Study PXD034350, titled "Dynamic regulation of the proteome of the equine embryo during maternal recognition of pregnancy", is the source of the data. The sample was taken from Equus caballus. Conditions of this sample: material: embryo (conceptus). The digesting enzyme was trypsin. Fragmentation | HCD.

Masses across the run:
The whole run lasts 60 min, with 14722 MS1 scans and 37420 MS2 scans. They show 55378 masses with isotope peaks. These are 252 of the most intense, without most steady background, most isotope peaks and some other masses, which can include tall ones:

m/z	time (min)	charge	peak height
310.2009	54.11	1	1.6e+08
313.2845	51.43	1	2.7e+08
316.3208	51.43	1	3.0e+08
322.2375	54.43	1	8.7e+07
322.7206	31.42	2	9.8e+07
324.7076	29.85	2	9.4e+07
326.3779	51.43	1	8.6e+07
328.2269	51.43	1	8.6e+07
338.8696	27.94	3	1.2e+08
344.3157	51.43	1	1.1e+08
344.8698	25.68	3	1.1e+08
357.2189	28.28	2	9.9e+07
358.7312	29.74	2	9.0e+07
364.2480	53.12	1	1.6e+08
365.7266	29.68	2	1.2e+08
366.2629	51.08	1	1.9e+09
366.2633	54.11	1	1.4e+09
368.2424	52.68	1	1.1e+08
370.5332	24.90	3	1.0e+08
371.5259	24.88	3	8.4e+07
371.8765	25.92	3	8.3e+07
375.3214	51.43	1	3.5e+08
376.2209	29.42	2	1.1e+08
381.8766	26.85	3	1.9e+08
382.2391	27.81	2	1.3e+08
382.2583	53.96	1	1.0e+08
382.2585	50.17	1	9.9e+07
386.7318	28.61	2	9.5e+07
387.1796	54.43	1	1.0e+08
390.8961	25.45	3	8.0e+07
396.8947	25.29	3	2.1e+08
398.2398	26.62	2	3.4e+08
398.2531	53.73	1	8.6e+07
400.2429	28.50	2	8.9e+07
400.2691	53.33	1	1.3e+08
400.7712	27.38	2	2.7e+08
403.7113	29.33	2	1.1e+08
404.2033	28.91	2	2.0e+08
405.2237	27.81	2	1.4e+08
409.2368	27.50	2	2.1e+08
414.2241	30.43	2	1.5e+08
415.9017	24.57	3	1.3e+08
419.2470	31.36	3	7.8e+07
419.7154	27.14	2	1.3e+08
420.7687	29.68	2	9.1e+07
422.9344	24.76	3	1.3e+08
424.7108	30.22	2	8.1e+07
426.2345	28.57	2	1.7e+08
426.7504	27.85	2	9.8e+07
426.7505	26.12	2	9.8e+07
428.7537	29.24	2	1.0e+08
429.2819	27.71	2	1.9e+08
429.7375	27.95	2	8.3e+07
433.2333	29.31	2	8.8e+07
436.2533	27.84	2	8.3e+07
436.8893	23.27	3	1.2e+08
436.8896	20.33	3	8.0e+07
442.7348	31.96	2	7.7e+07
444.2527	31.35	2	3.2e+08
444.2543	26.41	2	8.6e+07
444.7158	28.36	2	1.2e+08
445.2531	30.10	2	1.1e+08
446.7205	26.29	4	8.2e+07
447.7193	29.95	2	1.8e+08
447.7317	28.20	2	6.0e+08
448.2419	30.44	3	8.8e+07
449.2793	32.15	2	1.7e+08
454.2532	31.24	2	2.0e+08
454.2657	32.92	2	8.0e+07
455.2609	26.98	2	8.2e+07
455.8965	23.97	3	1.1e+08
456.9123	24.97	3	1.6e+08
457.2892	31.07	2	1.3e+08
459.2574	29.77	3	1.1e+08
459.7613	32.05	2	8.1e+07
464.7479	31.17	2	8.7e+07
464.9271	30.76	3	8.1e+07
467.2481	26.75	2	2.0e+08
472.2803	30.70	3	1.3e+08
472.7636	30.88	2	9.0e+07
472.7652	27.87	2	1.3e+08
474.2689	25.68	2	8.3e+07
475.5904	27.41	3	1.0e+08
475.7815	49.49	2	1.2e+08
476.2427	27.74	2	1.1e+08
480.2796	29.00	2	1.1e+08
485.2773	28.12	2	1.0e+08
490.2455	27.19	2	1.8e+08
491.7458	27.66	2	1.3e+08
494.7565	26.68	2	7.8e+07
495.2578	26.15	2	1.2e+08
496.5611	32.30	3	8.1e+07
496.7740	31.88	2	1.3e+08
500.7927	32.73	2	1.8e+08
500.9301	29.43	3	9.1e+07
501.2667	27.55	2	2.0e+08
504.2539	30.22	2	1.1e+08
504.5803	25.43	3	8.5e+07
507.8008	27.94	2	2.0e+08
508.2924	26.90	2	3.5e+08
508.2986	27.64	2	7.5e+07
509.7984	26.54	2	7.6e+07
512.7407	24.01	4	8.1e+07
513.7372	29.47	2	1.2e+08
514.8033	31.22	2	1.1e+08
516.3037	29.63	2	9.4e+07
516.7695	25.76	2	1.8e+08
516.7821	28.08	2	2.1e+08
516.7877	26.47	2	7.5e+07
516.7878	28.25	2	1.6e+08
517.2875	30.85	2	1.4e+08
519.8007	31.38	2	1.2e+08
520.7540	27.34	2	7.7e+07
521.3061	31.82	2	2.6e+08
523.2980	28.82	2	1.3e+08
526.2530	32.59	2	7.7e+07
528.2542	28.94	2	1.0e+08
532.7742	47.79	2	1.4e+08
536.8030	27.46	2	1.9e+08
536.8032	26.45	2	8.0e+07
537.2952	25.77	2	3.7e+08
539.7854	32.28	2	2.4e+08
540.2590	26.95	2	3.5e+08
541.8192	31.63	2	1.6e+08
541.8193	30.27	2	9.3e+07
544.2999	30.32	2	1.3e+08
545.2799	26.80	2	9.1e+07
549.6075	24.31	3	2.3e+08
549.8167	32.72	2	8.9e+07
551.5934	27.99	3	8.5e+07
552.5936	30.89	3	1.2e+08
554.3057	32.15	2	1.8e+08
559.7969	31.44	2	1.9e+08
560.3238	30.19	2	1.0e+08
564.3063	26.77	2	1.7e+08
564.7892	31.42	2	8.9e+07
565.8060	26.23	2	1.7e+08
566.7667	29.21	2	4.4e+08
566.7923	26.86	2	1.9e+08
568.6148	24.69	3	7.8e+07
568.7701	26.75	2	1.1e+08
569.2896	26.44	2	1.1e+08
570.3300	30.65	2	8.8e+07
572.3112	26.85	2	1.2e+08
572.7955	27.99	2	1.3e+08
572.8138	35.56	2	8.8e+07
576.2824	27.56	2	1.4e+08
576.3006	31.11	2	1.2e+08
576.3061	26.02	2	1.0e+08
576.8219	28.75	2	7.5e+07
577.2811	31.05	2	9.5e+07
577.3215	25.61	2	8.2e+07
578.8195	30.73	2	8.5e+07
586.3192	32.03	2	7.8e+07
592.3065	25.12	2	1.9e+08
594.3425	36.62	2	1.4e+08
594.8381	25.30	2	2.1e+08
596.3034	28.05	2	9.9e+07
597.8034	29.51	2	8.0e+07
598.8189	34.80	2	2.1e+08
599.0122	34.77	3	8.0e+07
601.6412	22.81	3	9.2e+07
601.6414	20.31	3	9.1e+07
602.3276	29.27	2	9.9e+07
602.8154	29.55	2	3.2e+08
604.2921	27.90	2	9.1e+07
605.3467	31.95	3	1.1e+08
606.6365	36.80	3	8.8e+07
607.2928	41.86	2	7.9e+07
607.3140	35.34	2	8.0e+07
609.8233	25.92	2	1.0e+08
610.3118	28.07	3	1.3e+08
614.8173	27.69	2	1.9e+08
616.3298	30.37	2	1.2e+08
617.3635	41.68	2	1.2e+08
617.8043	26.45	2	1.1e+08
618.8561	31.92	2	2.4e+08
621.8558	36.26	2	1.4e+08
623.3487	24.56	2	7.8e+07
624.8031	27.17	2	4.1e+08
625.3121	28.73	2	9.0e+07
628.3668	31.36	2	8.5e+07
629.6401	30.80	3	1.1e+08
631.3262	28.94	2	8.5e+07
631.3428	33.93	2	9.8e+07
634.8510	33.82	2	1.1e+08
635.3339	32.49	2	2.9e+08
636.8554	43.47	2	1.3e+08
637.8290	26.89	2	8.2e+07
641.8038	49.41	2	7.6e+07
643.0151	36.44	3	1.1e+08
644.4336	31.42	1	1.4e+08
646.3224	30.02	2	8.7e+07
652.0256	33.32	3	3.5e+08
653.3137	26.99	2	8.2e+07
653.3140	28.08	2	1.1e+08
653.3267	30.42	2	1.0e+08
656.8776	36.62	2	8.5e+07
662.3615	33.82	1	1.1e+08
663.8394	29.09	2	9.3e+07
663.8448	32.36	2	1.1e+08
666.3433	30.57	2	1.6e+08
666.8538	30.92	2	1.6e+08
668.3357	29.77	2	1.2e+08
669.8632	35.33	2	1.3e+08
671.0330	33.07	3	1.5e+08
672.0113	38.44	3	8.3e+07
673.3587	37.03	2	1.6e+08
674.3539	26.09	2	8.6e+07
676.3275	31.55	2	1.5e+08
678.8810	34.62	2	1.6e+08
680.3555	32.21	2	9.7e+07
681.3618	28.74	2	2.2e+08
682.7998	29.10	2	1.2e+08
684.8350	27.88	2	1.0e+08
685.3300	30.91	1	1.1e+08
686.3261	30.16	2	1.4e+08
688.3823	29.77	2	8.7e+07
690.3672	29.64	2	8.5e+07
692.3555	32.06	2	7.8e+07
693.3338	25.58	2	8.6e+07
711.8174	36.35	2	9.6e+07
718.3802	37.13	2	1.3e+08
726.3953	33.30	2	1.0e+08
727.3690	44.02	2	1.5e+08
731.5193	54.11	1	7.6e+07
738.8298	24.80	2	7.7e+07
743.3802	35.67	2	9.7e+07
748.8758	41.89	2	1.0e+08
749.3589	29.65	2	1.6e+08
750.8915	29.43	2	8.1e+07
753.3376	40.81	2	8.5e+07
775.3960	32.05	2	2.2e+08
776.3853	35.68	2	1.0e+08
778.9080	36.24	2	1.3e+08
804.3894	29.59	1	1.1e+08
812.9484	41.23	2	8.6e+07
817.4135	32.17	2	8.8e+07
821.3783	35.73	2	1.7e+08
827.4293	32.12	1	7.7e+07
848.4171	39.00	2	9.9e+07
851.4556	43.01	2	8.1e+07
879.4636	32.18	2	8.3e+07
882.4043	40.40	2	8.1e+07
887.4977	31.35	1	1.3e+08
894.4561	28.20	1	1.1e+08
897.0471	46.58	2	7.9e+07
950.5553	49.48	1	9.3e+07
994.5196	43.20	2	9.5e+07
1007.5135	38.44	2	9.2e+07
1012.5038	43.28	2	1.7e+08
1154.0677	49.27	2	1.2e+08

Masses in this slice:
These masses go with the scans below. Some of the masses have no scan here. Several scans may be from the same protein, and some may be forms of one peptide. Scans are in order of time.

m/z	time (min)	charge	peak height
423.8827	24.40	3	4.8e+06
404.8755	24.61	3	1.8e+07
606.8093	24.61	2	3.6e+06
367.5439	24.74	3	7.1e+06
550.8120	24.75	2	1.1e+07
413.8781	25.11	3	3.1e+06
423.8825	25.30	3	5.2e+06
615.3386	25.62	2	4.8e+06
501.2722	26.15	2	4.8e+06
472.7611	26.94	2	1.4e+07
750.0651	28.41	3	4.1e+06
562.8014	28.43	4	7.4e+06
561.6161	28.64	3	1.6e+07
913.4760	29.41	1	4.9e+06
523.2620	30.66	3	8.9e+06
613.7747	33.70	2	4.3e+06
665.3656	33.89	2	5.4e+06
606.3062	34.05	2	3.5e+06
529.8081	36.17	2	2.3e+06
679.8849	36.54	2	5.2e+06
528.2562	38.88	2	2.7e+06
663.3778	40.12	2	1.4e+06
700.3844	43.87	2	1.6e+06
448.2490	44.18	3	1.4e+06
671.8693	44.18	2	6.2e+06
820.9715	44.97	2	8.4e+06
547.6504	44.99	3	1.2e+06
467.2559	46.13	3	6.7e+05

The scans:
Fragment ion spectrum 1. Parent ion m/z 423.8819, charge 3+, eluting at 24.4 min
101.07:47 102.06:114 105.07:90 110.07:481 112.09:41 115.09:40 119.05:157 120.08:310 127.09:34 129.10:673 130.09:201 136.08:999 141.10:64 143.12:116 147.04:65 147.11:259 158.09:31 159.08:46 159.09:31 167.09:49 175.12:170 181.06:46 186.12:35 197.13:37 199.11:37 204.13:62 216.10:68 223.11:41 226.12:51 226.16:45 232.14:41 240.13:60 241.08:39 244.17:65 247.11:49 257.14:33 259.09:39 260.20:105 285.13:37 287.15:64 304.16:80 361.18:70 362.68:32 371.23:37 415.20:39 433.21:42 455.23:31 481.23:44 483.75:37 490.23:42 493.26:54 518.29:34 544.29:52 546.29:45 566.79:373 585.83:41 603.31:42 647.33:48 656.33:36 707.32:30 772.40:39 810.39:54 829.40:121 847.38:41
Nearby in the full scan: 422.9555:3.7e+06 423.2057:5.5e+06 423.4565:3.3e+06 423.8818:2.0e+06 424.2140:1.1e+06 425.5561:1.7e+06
What it could be:
* HFRPE(cam)LEER, leaning, 65%
* HFRPELE(cam)ER, doubtful, 5%
The doubt is over which residue is modified.
From: NADH dehydrogenase [ubiquinone] flavoprotein 1, mitochondrial (NDUFV1, A0A9L0R3F8), if the peptide is right
Fragments explained for the leading candidate:
imm(E)	102.06
imm(H)	110.07
imm(R-NH3)	112.09
imm(F)	120.08
y1-NH3+	158.09
y1+	175.12
a2+	257.14
b2+	285.13
y2+	304.16
b5++	362.68
y6++	415.20
y3+	433.21
b7++	483.75
y7++	493.26
y4+	546.29
y8++	566.79
b5-NH3+	707.32
y6+	829.40

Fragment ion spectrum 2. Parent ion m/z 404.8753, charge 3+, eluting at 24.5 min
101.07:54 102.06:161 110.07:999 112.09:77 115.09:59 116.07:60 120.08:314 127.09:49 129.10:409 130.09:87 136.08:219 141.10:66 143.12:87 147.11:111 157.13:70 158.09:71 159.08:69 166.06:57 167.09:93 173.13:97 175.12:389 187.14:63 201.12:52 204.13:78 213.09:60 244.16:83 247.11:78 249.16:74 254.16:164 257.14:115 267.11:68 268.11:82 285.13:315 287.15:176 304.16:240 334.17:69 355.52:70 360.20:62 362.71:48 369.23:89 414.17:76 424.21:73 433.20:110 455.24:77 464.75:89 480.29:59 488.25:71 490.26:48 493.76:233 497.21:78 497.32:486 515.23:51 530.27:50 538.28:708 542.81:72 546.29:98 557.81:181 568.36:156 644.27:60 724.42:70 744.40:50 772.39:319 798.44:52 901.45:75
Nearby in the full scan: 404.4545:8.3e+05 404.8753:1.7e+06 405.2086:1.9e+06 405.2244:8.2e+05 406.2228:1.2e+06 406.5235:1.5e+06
What it could be:
* HFRPELEER, confident, 99%
From: NADH dehydrogenase [ubiquinone] flavoprotein 1, mitochondrial (NDUFV1, A0A9L0R3F8)
Peaks accounted for:
imm(E)	102.06
imm(H)	110.07
imm(R-NH3)	112.09
imm(F)	120.08
y1-NH3+	158.09
y1+	175.12
int RP	254.16
a2+	257.14
b2+	285.13
y2+	304.16
b5++	334.17
b3-NH3+	424.21
y3+	433.20
b7++	455.24
y7++	464.75
int FRPE	530.27
y4+	546.29
y6+	772.39

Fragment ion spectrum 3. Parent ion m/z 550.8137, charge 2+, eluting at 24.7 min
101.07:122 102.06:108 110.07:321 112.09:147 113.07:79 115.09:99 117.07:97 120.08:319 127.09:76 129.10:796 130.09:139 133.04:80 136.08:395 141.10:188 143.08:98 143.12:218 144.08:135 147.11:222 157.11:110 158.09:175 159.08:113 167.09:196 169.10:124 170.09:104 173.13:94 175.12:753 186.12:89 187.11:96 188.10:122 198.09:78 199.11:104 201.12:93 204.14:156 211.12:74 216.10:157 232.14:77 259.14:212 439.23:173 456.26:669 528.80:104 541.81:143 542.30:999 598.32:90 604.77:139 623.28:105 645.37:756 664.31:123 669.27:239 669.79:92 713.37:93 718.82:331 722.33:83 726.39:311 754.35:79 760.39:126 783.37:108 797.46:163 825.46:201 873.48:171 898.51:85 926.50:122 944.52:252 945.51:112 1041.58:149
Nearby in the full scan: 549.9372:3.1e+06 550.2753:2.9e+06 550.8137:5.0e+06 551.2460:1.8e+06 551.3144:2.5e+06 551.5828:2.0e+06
What it could be:
* RALDAAAGVTR, confident, 99%
From: Receptor expression-enhancing protein 6 (A0A3Q2HUQ2)
Peaks accounted for:
imm(R-NH3)	112.09
int AA-CO	115.09
int AA	143.08
y1-H2O+	157.11
y1-NH3+	158.09
int VT-CO	173.13
y1+	175.12
int VT	201.12
b2-NH3+	211.12
y2-NH3+	259.14
b4-NH3+	439.23
b4+	456.26
precursor-H2O++	541.81
precursor-NH3++	542.30
y7+	645.37
b8+	726.39
y8+	760.39
a9+	797.46
b9+	825.46
y9+	873.48
a10+	898.51
b10+	926.50
y10+	944.52

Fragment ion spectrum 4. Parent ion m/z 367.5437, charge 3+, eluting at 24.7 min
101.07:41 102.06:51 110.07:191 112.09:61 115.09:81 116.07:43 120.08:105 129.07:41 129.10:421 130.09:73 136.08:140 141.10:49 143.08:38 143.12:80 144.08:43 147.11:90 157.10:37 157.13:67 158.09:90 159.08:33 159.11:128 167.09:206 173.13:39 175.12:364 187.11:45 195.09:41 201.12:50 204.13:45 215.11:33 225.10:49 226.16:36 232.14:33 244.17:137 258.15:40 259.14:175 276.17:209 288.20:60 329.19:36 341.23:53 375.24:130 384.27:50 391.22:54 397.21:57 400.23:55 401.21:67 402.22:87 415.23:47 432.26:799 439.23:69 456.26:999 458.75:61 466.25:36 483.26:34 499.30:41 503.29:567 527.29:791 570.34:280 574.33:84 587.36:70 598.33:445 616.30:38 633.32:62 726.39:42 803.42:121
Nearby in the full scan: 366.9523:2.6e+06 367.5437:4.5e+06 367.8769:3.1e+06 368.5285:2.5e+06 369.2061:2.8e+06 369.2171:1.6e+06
Same neutral mass as scan 3, at another charge and at about the same time. The peaks in common include scan 3's b4+, b8+ and y1+.
What it could be:
* RALDAAAGVTR, confident, 99%
From: Receptor expression-enhancing protein 6 (A0A3Q2HUQ2)
Peaks accounted for:
int AG-CO	101.07
imm(R-NH3)	112.09
int AA-CO	115.09
int AG	129.07
int GV-CO	129.10
int AA	143.08
int GV	157.10
y1-NH3+	158.09
int VT-CO	173.13
y1+	175.12
int VT	201.12
int GVT	258.15
y2-NH3+	259.14
y2+	276.17
b3+	341.23
y3+	375.24
y4-NH3+	415.23
y4+	432.26
b4-NH3+	439.23
b4+	456.26
y5+	503.29
b5+	527.29
a6+	570.34
y6+	574.33
b6+	598.33
b8+	726.39

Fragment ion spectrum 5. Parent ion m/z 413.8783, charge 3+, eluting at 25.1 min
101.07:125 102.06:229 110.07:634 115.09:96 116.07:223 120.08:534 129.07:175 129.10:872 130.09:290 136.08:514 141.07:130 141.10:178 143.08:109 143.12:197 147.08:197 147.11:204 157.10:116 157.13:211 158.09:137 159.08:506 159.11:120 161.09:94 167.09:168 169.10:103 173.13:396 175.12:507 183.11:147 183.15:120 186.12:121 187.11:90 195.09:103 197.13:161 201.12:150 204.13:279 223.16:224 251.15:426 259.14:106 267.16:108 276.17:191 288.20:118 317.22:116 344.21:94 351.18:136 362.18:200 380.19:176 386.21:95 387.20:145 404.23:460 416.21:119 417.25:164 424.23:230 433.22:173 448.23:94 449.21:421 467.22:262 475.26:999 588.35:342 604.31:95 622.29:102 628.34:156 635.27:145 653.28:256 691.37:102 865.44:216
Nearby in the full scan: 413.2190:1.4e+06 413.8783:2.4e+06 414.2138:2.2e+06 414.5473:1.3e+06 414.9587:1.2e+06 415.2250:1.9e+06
What it could be:
* SSSISSFKD(cam)PK, doubtful, 35%
From: Lymphocyte cytosolic protein 1 (LCP1, A0A5F5Q0H5), if the peptide is right
Peaks accounted for:
imm(F)	120.08
y1-H2O+	129.10
y1-NH3+	130.09
a2+	147.08
y1+	147.11
y3+	416.21
y7-H2O++	424.23
y7++	433.22
y5+	691.37
y7+	865.44

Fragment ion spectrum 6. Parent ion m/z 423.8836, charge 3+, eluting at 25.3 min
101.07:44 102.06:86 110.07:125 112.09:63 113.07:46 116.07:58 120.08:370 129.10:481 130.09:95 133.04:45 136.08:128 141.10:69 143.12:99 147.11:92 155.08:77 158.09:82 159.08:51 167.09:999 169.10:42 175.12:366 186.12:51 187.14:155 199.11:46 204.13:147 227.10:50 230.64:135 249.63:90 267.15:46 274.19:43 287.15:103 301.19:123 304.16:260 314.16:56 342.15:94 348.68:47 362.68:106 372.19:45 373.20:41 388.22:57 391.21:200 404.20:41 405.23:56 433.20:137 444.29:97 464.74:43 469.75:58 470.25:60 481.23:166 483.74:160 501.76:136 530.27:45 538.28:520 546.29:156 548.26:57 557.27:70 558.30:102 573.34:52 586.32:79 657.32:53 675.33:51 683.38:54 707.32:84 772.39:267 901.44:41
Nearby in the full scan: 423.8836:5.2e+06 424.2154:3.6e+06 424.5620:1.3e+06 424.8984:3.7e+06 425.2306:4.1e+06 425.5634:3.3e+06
Against scan 2, this peptide measures about 57.02 Da heavier. Recurring here: scan 2's y1+, y2+, y3+, y4+, y6+ and y7++. Moved by the same mass, divided by the ion's charge: that scan's b2+ to 342.15, b5++ to 362.68, b7++ to 483.74.
What it could be:
* (cam)-HFRPELEER, leaning, 75%
* H(cam)FRPELEER, doubtful, 15%
The doubt is over which residue is modified.
From: NADH dehydrogenase [ubiquinone] flavoprotein 1, mitochondrial (NDUFV1, A0A9L0R3F8)
Fragments explained for the leading candidate:
imm(E)	102.06
imm(H)	110.07
imm(R-NH3)	112.09
imm(F)	120.08
y1-NH3+	158.09
a1+	167.09
y1+	175.12
int PE-CO	199.11
int PE	227.10
b3++	249.63
y2+	304.16
a2+	314.16
b2+	342.15
b5++	362.68
y3+	433.20
y7++	464.74
b3-NH3+	481.23
b7++	483.74
int FRPE	530.27
y8++	538.28
y4+	546.29
b8++	548.26
y5-H2O+	657.32
y5+	675.33
b5-NH3+	707.32
y6+	772.39

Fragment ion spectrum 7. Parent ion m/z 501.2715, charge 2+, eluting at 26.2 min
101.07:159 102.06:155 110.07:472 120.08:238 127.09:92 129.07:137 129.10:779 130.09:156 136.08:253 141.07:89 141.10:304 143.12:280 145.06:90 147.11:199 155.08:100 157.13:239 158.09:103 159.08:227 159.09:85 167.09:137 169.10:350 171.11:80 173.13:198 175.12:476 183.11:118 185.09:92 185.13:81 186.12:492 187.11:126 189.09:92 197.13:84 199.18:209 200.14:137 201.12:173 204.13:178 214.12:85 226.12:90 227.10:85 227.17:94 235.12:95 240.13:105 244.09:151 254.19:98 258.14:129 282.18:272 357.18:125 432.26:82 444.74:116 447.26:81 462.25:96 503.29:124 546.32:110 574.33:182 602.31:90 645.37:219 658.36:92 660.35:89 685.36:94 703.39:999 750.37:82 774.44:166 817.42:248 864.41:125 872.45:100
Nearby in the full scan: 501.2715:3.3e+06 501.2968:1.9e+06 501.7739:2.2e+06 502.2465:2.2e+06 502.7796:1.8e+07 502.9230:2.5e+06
What it could be:
* ALD(cam)AAAGVTR, tentative, 40%
From: Receptor expression-enhancing protein 6 (A0A3Q2HUQ2), if the peptide is right
Peaks accounted for:
a2+	157.13
y1-NH3+	158.09
y1+	175.12
b2+	185.13
b3+	357.18
y4+	432.26
y5+	503.29
y6+	574.33
y7+	645.37
y8+	817.42

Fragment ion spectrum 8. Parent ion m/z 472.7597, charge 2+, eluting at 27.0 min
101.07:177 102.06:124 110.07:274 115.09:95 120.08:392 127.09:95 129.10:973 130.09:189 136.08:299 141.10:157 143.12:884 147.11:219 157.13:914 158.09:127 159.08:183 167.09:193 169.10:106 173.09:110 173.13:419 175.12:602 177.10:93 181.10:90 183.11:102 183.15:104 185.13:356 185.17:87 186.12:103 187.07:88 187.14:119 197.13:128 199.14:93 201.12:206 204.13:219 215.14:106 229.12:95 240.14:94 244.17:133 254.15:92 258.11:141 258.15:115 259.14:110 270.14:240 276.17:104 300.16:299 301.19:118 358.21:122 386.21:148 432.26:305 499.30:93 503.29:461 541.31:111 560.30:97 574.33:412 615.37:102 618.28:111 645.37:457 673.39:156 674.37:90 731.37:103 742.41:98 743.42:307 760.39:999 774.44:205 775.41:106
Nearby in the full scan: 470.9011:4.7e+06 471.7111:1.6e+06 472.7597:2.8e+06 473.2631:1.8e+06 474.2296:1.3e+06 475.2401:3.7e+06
Compared with scan 4, the neutral mass is about 156.10 Da lighter. The peaks in common include that scan's y1+, y2+, y4+, y5+ and y6+. Shifted by that mass: that scan's b3+ to 185.13 (b2+ here), b4+ to 300.16 (b3+ here).
What it could be:
* ALDAAAGVTR, confident, 99%
From: Receptor expression-enhancing protein 6 (A0A3Q2HUQ2)
Peaks accounted for:
a2+	157.13
y1-NH3+	158.09
y1+	175.12
b2+	185.13
int GVT-H2O	240.14
int DAA	258.11
int GVT	258.15
y2-NH3+	259.14
y2+	276.17
b3+	300.16
y3-NH3+	358.21
y4+	432.26
y5+	503.29
y6+	574.33
y7+	645.37
y8+	760.39

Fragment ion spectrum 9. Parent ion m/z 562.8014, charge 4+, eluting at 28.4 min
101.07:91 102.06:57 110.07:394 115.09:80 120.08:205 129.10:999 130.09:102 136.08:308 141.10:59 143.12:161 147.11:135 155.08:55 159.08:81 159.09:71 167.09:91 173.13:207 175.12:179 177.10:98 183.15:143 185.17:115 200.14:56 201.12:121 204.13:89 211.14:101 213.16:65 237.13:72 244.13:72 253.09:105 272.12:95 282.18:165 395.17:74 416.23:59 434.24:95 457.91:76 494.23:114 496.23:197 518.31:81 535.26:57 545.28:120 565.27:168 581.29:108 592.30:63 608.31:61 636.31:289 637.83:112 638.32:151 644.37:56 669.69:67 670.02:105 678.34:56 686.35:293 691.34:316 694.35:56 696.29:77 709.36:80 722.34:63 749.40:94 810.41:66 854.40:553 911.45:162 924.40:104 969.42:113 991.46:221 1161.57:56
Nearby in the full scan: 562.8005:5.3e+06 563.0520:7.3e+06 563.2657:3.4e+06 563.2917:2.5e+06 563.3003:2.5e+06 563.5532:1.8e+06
What it could be:
* AAVHDAALKPLAVHYEQATSR, confident, 99%
From: Carbonic anhydrase (CA2, F6YS25)
Peaks accounted for:
imm(Q)	101.07
imm(E)	102.06
imm(H)	110.07
a2+	115.09
imm(Y)	136.08
y1+	175.12
int PL-CO	183.15
int PL	211.14
int VH	237.13
int HD	253.09
int PLA	282.18
int HDAA	395.17
y4-H2O+	416.23
y4+	434.24
y12+++	457.91
b5+	494.23
y8++	496.23
int PLAVH	518.31
b6+	565.27
y10++	581.29
a7+	608.31
b7+	636.31
y11++	637.83
y11++ M+1	638.32
y18+++	669.69
y18+++ M+1	670.02
y12++	686.35
y6+	691.34
b8+	749.40
y7+	854.40
y8+	991.46
y10+	1161.57

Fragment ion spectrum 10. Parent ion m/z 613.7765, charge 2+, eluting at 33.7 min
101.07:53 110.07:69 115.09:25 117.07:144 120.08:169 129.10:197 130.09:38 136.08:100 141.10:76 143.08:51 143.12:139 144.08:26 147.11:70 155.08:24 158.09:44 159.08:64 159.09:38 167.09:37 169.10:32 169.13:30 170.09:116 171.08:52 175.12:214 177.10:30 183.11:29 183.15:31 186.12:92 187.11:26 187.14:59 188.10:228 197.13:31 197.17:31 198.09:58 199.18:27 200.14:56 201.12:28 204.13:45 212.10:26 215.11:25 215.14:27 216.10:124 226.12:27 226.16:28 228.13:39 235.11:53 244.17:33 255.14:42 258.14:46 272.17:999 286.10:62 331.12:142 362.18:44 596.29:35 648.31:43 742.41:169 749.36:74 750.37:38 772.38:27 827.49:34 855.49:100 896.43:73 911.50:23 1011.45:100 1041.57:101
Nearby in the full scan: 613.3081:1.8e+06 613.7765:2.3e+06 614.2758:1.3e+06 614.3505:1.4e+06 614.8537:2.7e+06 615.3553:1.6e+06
What it could be:
* (cam)-SADFTNFDPR, leaning, 70%
From: Carbonic anhydrase (CA2, F6YS25), if the peptide is right
Peaks accounted for:
a1+	117.07
imm(F)	120.08
y1-NH3+	158.09
y1+	175.12
a2+	188.10
b2-H2O+	198.09
b2+	216.10
y2-NH3+	255.14
y2+	272.17
b3+	331.12
y5+	648.31
y6+	749.36
y7+	896.43
y8+	1011.45

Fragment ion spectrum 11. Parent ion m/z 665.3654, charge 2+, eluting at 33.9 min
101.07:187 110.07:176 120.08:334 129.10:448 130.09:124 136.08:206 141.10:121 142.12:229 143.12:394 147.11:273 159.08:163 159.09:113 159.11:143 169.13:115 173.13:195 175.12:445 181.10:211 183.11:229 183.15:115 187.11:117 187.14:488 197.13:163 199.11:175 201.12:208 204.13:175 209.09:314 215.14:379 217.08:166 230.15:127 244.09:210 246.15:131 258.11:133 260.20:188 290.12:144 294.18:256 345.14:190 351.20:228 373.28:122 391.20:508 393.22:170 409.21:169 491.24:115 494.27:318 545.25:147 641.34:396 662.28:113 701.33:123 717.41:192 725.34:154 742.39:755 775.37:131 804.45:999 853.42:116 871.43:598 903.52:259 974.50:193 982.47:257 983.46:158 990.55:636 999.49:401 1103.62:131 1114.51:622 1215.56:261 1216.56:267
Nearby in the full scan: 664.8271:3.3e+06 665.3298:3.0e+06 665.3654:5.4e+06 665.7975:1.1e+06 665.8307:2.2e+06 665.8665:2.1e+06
What it could be:
* EPISVSSEQLLK, confident, 99%
From: Carbonic anhydrase (CA2, F6YS25)
Peaks accounted for:
imm(Q)	101.07
y1-H2O+	129.10
y1-NH3+	130.09
y1+	147.11
a2+	199.11
b2-H2O+	209.09
y2+	260.20
int SEQ	345.14
y3+	373.28
b4-H2O+	409.21
y6+	717.41
y7+	804.45
y8+	903.52
y9+	990.55
y10+	1103.62
Probably co-isolated: ITDQETFTFAR [z=2] - y1+ 175.12, b2+ 215.14, y2+ 246.15, y3+ 393.22, y4+ 494.27, y5+ 641.34, y6+ 742.39, y7+ 871.43, y8+ 999.49, y9+ 1114.51, y10+ 1215.56

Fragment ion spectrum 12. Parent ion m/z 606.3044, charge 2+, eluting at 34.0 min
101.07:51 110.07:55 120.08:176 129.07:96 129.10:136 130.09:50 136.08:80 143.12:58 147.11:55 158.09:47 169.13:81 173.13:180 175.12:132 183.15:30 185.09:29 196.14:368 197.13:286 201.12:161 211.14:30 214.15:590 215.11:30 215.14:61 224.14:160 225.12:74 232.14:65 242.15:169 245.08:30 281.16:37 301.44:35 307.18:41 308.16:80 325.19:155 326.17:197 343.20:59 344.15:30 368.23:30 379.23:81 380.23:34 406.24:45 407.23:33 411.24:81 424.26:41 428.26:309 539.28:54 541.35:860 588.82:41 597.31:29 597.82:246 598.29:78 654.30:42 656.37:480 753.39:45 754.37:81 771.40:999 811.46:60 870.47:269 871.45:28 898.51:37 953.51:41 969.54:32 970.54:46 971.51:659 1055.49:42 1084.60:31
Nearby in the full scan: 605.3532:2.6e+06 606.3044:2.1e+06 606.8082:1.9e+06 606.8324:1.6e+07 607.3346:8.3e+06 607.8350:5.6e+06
What it could be:
* RGGAWFASFGR, fairly confident, 90%
From: NADH dehydrogenase [ubiquinone] flavoprotein 1, mitochondrial (NDUFV1, A0A9L0R3F8)
Peaks accounted for:
imm(F)	120.08
y1-NH3+	158.09
y1+	175.12
y2-NH3+	215.11
y2+	232.14
precursor-H2O++	597.31
y10+	1055.49

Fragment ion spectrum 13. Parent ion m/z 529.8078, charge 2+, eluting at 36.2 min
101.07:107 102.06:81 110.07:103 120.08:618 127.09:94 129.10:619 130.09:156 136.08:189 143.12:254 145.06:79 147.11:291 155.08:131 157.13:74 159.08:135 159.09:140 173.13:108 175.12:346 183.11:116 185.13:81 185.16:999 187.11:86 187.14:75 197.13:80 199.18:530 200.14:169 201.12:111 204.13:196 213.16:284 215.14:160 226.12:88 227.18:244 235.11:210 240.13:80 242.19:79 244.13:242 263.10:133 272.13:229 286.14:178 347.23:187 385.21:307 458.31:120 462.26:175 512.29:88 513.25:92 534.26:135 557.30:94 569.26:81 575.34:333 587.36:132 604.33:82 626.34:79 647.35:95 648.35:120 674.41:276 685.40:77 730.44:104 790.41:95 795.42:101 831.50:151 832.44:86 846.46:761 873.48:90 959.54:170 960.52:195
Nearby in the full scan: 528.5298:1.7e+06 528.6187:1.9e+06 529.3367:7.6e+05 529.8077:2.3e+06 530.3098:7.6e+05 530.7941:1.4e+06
What it could be:
* VLD(cam)VLDSIK, fairly confident, 90%
From: Carbonic anhydrase (CA2, F6YS25)
Peaks accounted for:
y1-H2O+	129.10
y1-NH3+	130.09
y1+	147.11
a2+	185.16
b2+	213.16
y2-H2O+	242.19
y3+	347.23
b3+	385.21
y4+	462.26
y5+	575.34
y6+	674.41
y7+	846.46
y8+	959.54

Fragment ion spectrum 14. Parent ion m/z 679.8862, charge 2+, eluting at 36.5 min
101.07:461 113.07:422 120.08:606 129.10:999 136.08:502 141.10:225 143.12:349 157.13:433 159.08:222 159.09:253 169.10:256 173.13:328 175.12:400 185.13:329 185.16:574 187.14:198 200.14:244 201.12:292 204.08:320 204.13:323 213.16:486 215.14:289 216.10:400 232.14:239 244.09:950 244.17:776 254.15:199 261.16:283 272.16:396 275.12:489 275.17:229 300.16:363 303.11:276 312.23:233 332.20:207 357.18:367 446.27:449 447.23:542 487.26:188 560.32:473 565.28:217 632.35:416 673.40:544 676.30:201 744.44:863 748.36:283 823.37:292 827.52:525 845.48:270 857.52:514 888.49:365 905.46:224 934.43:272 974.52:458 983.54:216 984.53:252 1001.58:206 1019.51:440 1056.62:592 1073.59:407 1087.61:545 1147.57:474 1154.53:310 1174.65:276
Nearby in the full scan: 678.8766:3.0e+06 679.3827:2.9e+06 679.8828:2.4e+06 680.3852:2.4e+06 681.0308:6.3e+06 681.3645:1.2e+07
What it could be:
* (cam)-TLLENTAITIGR, fairly confident, 85%
From: Transportin-1 (TNPO1, A0A9L0RSQ9)
Peaks accounted for:
b1+	159.08
y1+	175.12
y2+	232.14
a2+	244.17
b2-H2O+	254.15
b2+	272.16
y4+	446.27
y8+	845.48
y9+	974.52
y10+	1087.61

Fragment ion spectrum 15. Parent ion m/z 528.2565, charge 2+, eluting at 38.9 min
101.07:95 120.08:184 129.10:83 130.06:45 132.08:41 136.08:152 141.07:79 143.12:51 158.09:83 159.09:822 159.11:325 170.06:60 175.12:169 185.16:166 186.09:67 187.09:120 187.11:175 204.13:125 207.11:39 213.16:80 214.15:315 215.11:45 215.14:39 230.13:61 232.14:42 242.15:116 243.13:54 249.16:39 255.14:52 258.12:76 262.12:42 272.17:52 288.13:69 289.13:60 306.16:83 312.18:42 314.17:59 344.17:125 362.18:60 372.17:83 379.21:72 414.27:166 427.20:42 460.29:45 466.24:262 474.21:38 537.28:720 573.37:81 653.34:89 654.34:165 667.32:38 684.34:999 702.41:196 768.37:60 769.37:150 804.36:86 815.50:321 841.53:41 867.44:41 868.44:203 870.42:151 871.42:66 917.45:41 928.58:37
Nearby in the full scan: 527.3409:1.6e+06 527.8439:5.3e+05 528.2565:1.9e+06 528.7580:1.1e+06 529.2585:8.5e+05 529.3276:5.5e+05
What it could be:
* GGAWFASFGR, confident, 99%
From: NADH dehydrogenase [ubiquinone] flavoprotein 1, mitochondrial (NDUFV1, A0A9L0R3F8)
Peaks accounted for:
imm(F)	120.08
a3+	158.09
imm(W)	159.09
y1+	175.12
b3+	186.09
y2-NH3+	215.11
int AW-CO	230.13
y2+	232.14
int AW	258.12
a4+	344.17
y3-NH3+	362.18
b4+	372.17
y3+	379.21
y7-NH3++	427.20
y4+	466.24
y5+	537.28
y6-NH3+	667.32
y6+	684.34
y7+	870.42

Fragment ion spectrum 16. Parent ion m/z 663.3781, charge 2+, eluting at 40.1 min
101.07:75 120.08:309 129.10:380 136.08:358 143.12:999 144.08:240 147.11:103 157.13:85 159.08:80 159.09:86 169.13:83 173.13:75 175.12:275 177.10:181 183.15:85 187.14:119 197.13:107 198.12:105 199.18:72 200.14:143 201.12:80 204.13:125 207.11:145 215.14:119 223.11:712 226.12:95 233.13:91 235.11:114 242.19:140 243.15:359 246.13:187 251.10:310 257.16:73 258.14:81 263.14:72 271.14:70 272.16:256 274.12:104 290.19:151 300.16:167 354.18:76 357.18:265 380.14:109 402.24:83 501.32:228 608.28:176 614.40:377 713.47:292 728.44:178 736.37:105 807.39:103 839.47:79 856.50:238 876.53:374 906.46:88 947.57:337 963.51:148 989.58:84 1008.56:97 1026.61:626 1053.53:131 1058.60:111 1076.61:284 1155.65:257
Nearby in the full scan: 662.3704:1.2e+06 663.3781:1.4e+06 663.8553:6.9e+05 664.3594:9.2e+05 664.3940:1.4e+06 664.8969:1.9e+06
What it could be:
* (cam)-IEGLQNLVNLR, leaning, 80%
* IE(cam)GLQNLVNLR, doubtful, 5%
The doubt is over which residue is modified.
From: Protein phosphatase 1 regulatory subunit 7 (PPP1R7, F7AYA6)
Fragments explained for the leading candidate:
imm(Q)	101.07
a1+	143.12
y1+	175.12
a2+	272.16
b2+	300.16
b3+	357.18
y3+	402.24
y4+	501.32
y5+	614.40
y6+	728.44
y7-NH3+	839.47
y7+	856.50
y9+	1026.61
y10+	1155.65

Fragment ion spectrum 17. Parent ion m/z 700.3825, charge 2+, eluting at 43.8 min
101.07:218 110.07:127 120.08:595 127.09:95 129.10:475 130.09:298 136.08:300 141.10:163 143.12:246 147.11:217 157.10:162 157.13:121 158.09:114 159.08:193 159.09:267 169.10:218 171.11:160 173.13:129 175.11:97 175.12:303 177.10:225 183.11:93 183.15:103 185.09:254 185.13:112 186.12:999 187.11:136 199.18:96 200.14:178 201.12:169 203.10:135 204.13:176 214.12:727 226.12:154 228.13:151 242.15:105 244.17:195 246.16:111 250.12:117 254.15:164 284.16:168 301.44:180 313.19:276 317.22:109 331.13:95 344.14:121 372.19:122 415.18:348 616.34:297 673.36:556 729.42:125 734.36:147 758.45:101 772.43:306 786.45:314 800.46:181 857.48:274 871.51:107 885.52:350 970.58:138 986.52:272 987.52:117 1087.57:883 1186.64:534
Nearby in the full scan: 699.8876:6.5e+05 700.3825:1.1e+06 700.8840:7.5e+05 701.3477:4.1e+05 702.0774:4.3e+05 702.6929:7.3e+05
What it could be:
* NVVTEALGALE(cam)AR, leaning, 70%
From: Receptor expression-enhancing protein 6 (A0A3Q2HUQ2), if the peptide is right
Peaks accounted for:
y1-NH3+	158.09
y1+	175.12
a2+	186.12
b2+	214.12
int ALG	242.15
y2+	246.16
b3+	313.19
y5+	616.34
y6+	673.36
y7+	786.45
y8+	857.48
y9+	986.52
y10+	1087.57
y11+	1186.64

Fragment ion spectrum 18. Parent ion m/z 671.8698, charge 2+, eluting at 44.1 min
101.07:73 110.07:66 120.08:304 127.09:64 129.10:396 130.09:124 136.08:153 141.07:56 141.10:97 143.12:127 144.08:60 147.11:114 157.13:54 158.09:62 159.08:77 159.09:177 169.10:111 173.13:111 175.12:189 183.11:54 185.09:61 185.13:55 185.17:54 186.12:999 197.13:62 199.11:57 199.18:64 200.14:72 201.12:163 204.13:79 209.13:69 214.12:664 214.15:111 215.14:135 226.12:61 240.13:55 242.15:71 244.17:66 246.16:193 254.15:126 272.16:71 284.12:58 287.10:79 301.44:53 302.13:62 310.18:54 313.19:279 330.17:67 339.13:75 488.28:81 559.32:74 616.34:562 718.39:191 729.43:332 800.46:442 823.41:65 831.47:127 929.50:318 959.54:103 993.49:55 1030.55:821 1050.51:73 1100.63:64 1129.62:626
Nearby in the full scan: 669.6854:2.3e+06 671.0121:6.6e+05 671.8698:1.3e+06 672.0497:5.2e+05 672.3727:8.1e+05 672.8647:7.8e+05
What it could be:
* NVVTEALGALEAR, confident, 99%
From: Receptor expression-enhancing protein 6 (A0A3Q2HUQ2)
Peaks accounted for:
int AL-CO	157.13
y1-NH3+	158.09
int VT-CO	173.13
y1+	175.12
int VT-H2O	183.11
int AL	185.13
a2+	186.12
int VT	201.12
b2+	214.12
int ALG	242.15
y2+	246.16
int TEA-H2O	284.12
int TEA	302.13
b3+	313.19
int VTE	330.17
y4+	488.28
y5+	559.32
y6+	616.34
y7+	729.43
y8+	800.46
y9+	929.50
y10+	1030.55
y11+	1129.62

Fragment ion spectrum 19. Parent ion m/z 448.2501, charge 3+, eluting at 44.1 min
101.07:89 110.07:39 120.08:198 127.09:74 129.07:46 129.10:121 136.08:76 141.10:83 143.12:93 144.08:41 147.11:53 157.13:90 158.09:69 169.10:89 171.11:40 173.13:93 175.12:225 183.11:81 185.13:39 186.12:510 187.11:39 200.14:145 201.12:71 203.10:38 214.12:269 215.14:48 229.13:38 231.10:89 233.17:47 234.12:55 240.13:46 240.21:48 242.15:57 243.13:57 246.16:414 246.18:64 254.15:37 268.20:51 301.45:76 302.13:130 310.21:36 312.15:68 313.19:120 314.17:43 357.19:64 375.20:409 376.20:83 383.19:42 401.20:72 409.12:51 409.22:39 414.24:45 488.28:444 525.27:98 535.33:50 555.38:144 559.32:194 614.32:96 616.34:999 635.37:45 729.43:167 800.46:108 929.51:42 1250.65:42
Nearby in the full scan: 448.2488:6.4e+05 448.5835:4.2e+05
The same neutral mass as scan 18, at another charge and at about the same time. Shared peaks include scan 18's y1+, y2+, y4+, y5+, y6+, y7+, y8+ and y9+.
What it could be:
* NVVTEALGALEAR, confident, 99%
From: Receptor expression-enhancing protein 6 (A0A3Q2HUQ2)
Peaks accounted for:
int GA-CO	101.07
int GA	129.07
int LG-CO	143.12
int AL-CO	157.13
y1-NH3+	158.09
int LG	171.11
int VT-CO	173.13
y1+	175.12
int VT-H2O	183.11
int AL	185.13
a2+	186.12
int VT	201.12
int TE-CO	203.10
b2+	214.12
int LE-CO	215.14
y2-NH3+	229.13
int TE	231.10
int ALG	242.15
int LE	243.13
y2+	246.16
int TEA	302.13
b3+	313.19
int EAL	314.17
y3-H2O+	357.19
y3+	375.20
int VTEA	401.20
b4+	414.24
y4+	488.28
b5-H2O+	525.27
y5+	559.32
b6+	614.32
y6+	616.34
y7+	729.43
y8+	800.46
y9+	929.51

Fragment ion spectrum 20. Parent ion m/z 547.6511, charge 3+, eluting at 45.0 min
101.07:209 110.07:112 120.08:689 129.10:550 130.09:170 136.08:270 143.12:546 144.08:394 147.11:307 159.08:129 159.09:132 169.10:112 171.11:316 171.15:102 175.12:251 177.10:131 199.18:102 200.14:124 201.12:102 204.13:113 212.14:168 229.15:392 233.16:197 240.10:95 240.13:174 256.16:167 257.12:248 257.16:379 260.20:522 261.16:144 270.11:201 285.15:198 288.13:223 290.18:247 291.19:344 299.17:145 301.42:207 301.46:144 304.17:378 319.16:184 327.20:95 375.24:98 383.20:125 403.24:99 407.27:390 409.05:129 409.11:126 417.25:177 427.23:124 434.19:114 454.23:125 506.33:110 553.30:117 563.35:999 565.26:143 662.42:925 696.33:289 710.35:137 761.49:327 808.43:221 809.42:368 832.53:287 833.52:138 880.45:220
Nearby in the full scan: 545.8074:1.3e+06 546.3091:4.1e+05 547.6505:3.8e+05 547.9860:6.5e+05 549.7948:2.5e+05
What it could be:
* AVQQPDGLAVVGVFLK, confident, 99%
From: Carbonic anhydrase (CA2, F6YS25)
Peaks accounted for:
imm(Q)	101.07
imm(F)	120.08
y1-H2O+	129.10
y1-NH3+	130.09
a2+	143.12
y1+	147.11
b2+	171.11
y3++	204.13
int FL-CO	233.16
int VVG	256.16
int QQ	257.12
y2+	260.20
int FL	261.16
int PDG	270.11
b3+	299.17
int GVF	304.17
int AVVG	327.20
int VGVF	403.24
y3+	407.27
int GVFL	417.25
b4+	427.23
int PDGLA	454.23
y4+	506.33
int PDGLAV	553.30
y5+	563.35
y6+	662.42
b7+	696.33
y7+	761.49
b8+	809.42
y8+	832.53
b9+	880.45

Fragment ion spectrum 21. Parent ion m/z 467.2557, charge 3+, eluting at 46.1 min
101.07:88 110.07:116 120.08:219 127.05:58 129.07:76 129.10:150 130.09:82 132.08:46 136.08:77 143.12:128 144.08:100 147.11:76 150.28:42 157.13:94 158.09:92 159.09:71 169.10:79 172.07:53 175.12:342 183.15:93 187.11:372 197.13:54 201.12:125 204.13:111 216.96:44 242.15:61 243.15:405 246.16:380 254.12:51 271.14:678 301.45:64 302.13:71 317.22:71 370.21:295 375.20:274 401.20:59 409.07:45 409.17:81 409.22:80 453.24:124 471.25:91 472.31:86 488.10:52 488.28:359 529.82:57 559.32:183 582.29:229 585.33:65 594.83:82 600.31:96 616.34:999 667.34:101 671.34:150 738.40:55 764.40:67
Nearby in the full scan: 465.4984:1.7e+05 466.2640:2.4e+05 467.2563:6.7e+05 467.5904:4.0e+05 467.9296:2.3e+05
Against scan 19, the neutral mass is about 57.02 Da heavier. The peaks in common include scan 19's y1+, y2+, y3+, y4+, y5+ and y6+. Moved by the same mass: that scan's b2+ to 271.14, b3+ to 370.21, b4+ to 471.25, b6+ to 671.34.
What it could be:
* (cam)-NVVTEALGALEAR, fairly confident, 90%
From: Receptor expression-enhancing protein 6 (A0A3Q2HUQ2)
Peaks accounted for:
int GA-CO	101.07
int GA	129.07
a1+	144.08
y1-NH3+	158.09
b1+	172.07
y1+	175.12
int VT	201.12
int ALG	242.15
a2+	243.15
y2+	246.16
b2-NH3+	254.12
b2+	271.14
int TEA	302.13
b3+	370.21
y3+	375.20
int VTEA	401.20
b4-H2O+	453.24
b4+	471.25
y4+	488.28
y5+	559.32
b5-H2O+	582.29
b5+	600.31
y6+	616.34
b6+	671.34

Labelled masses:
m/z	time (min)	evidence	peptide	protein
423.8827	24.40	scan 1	HFRPE(cam)LEER (uncertain)	NDUFV1, if the peptide is right
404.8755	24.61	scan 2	HFRPELEER	NDUFV1
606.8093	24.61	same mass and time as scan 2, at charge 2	HFRPELEER	NDUFV1
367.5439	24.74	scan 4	RALDAAAGVTR	Receptor expression-enhancing protein 6 (A0A3Q2HUQ2)
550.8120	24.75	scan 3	RALDAAAGVTR	Receptor expression-enhancing protein 6 (A0A3Q2HUQ2)
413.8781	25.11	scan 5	SSSISSFKD(cam)PK (only a guess)	LCP1, if the peptide is right
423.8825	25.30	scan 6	(cam)-HFRPELEER (site uncertain)	NDUFV1
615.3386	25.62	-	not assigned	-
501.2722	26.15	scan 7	ALD(cam)AAAGVTR (only a guess)	Receptor expression-enhancing protein 6 (A0A3Q2HUQ2), if the peptide is right
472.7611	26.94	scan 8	ALDAAAGVTR	Receptor expression-enhancing protein 6 (A0A3Q2HUQ2)
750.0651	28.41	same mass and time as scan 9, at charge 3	AAVHDAALKPLAVHYEQATSR	CA2
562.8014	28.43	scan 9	AAVHDAALKPLAVHYEQATSR	CA2
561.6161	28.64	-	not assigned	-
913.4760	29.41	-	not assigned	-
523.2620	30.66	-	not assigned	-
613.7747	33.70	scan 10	(cam)-SADFTNFDPR (uncertain)	CA2, if the peptide is right
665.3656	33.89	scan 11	EPISVSSEQLLK	CA2
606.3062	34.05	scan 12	RGGAWFASFGR	NDUFV1
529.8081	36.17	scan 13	VLD(cam)VLDSIK	CA2
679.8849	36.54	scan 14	(cam)-TLLENTAITIGR	TNPO1
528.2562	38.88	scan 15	GGAWFASFGR	NDUFV1
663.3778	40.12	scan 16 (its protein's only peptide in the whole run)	(cam)-IEGLQNLVNLR (site uncertain)	PPP1R7 (rests on one peptide)
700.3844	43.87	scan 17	NVVTEALGALE(cam)AR (uncertain)	Receptor expression-enhancing protein 6 (A0A3Q2HUQ2), if the peptide is right
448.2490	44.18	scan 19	NVVTEALGALEAR	Receptor expression-enhancing protein 6 (A0A3Q2HUQ2)
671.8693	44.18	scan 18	NVVTEALGALEAR	Receptor expression-enhancing protein 6 (A0A3Q2HUQ2)
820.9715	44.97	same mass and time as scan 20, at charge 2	AVQQPDGLAVVGVFLK	CA2
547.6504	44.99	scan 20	AVQQPDGLAVVGVFLK	CA2
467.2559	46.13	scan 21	(cam)-NVVTEALGALEAR	Receptor expression-enhancing protein 6 (A0A3Q2HUQ2)

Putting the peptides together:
- Scans 2, 6, 12 and 15: 3 peptides of NADH dehydrogenase [ubiquinone] flavoprotein 1, mitochondrial (NDUFV1, A0A9L0R3F8). These scans cover residues 257-267 and 441-449 of its 538 residues. Scan 1 may belong here too.
- Scans 3, 4, 8, 18, 19 and 21: 3 peptides of Receptor expression-enhancing protein 6 (A0A3Q2HUQ2). These scans cover residues 16-28 and 161-171 of its 571 residues. Scans 7 and 17 may belong here too.
- Scans 9, 11, 13 and 20: 4 peptides of Carbonic anhydrase (CA2, F6YS25). These scans cover residues 126-146, 222-237, 248-256 and 302-313 of its 349 residues. Scan 10 may belong here too.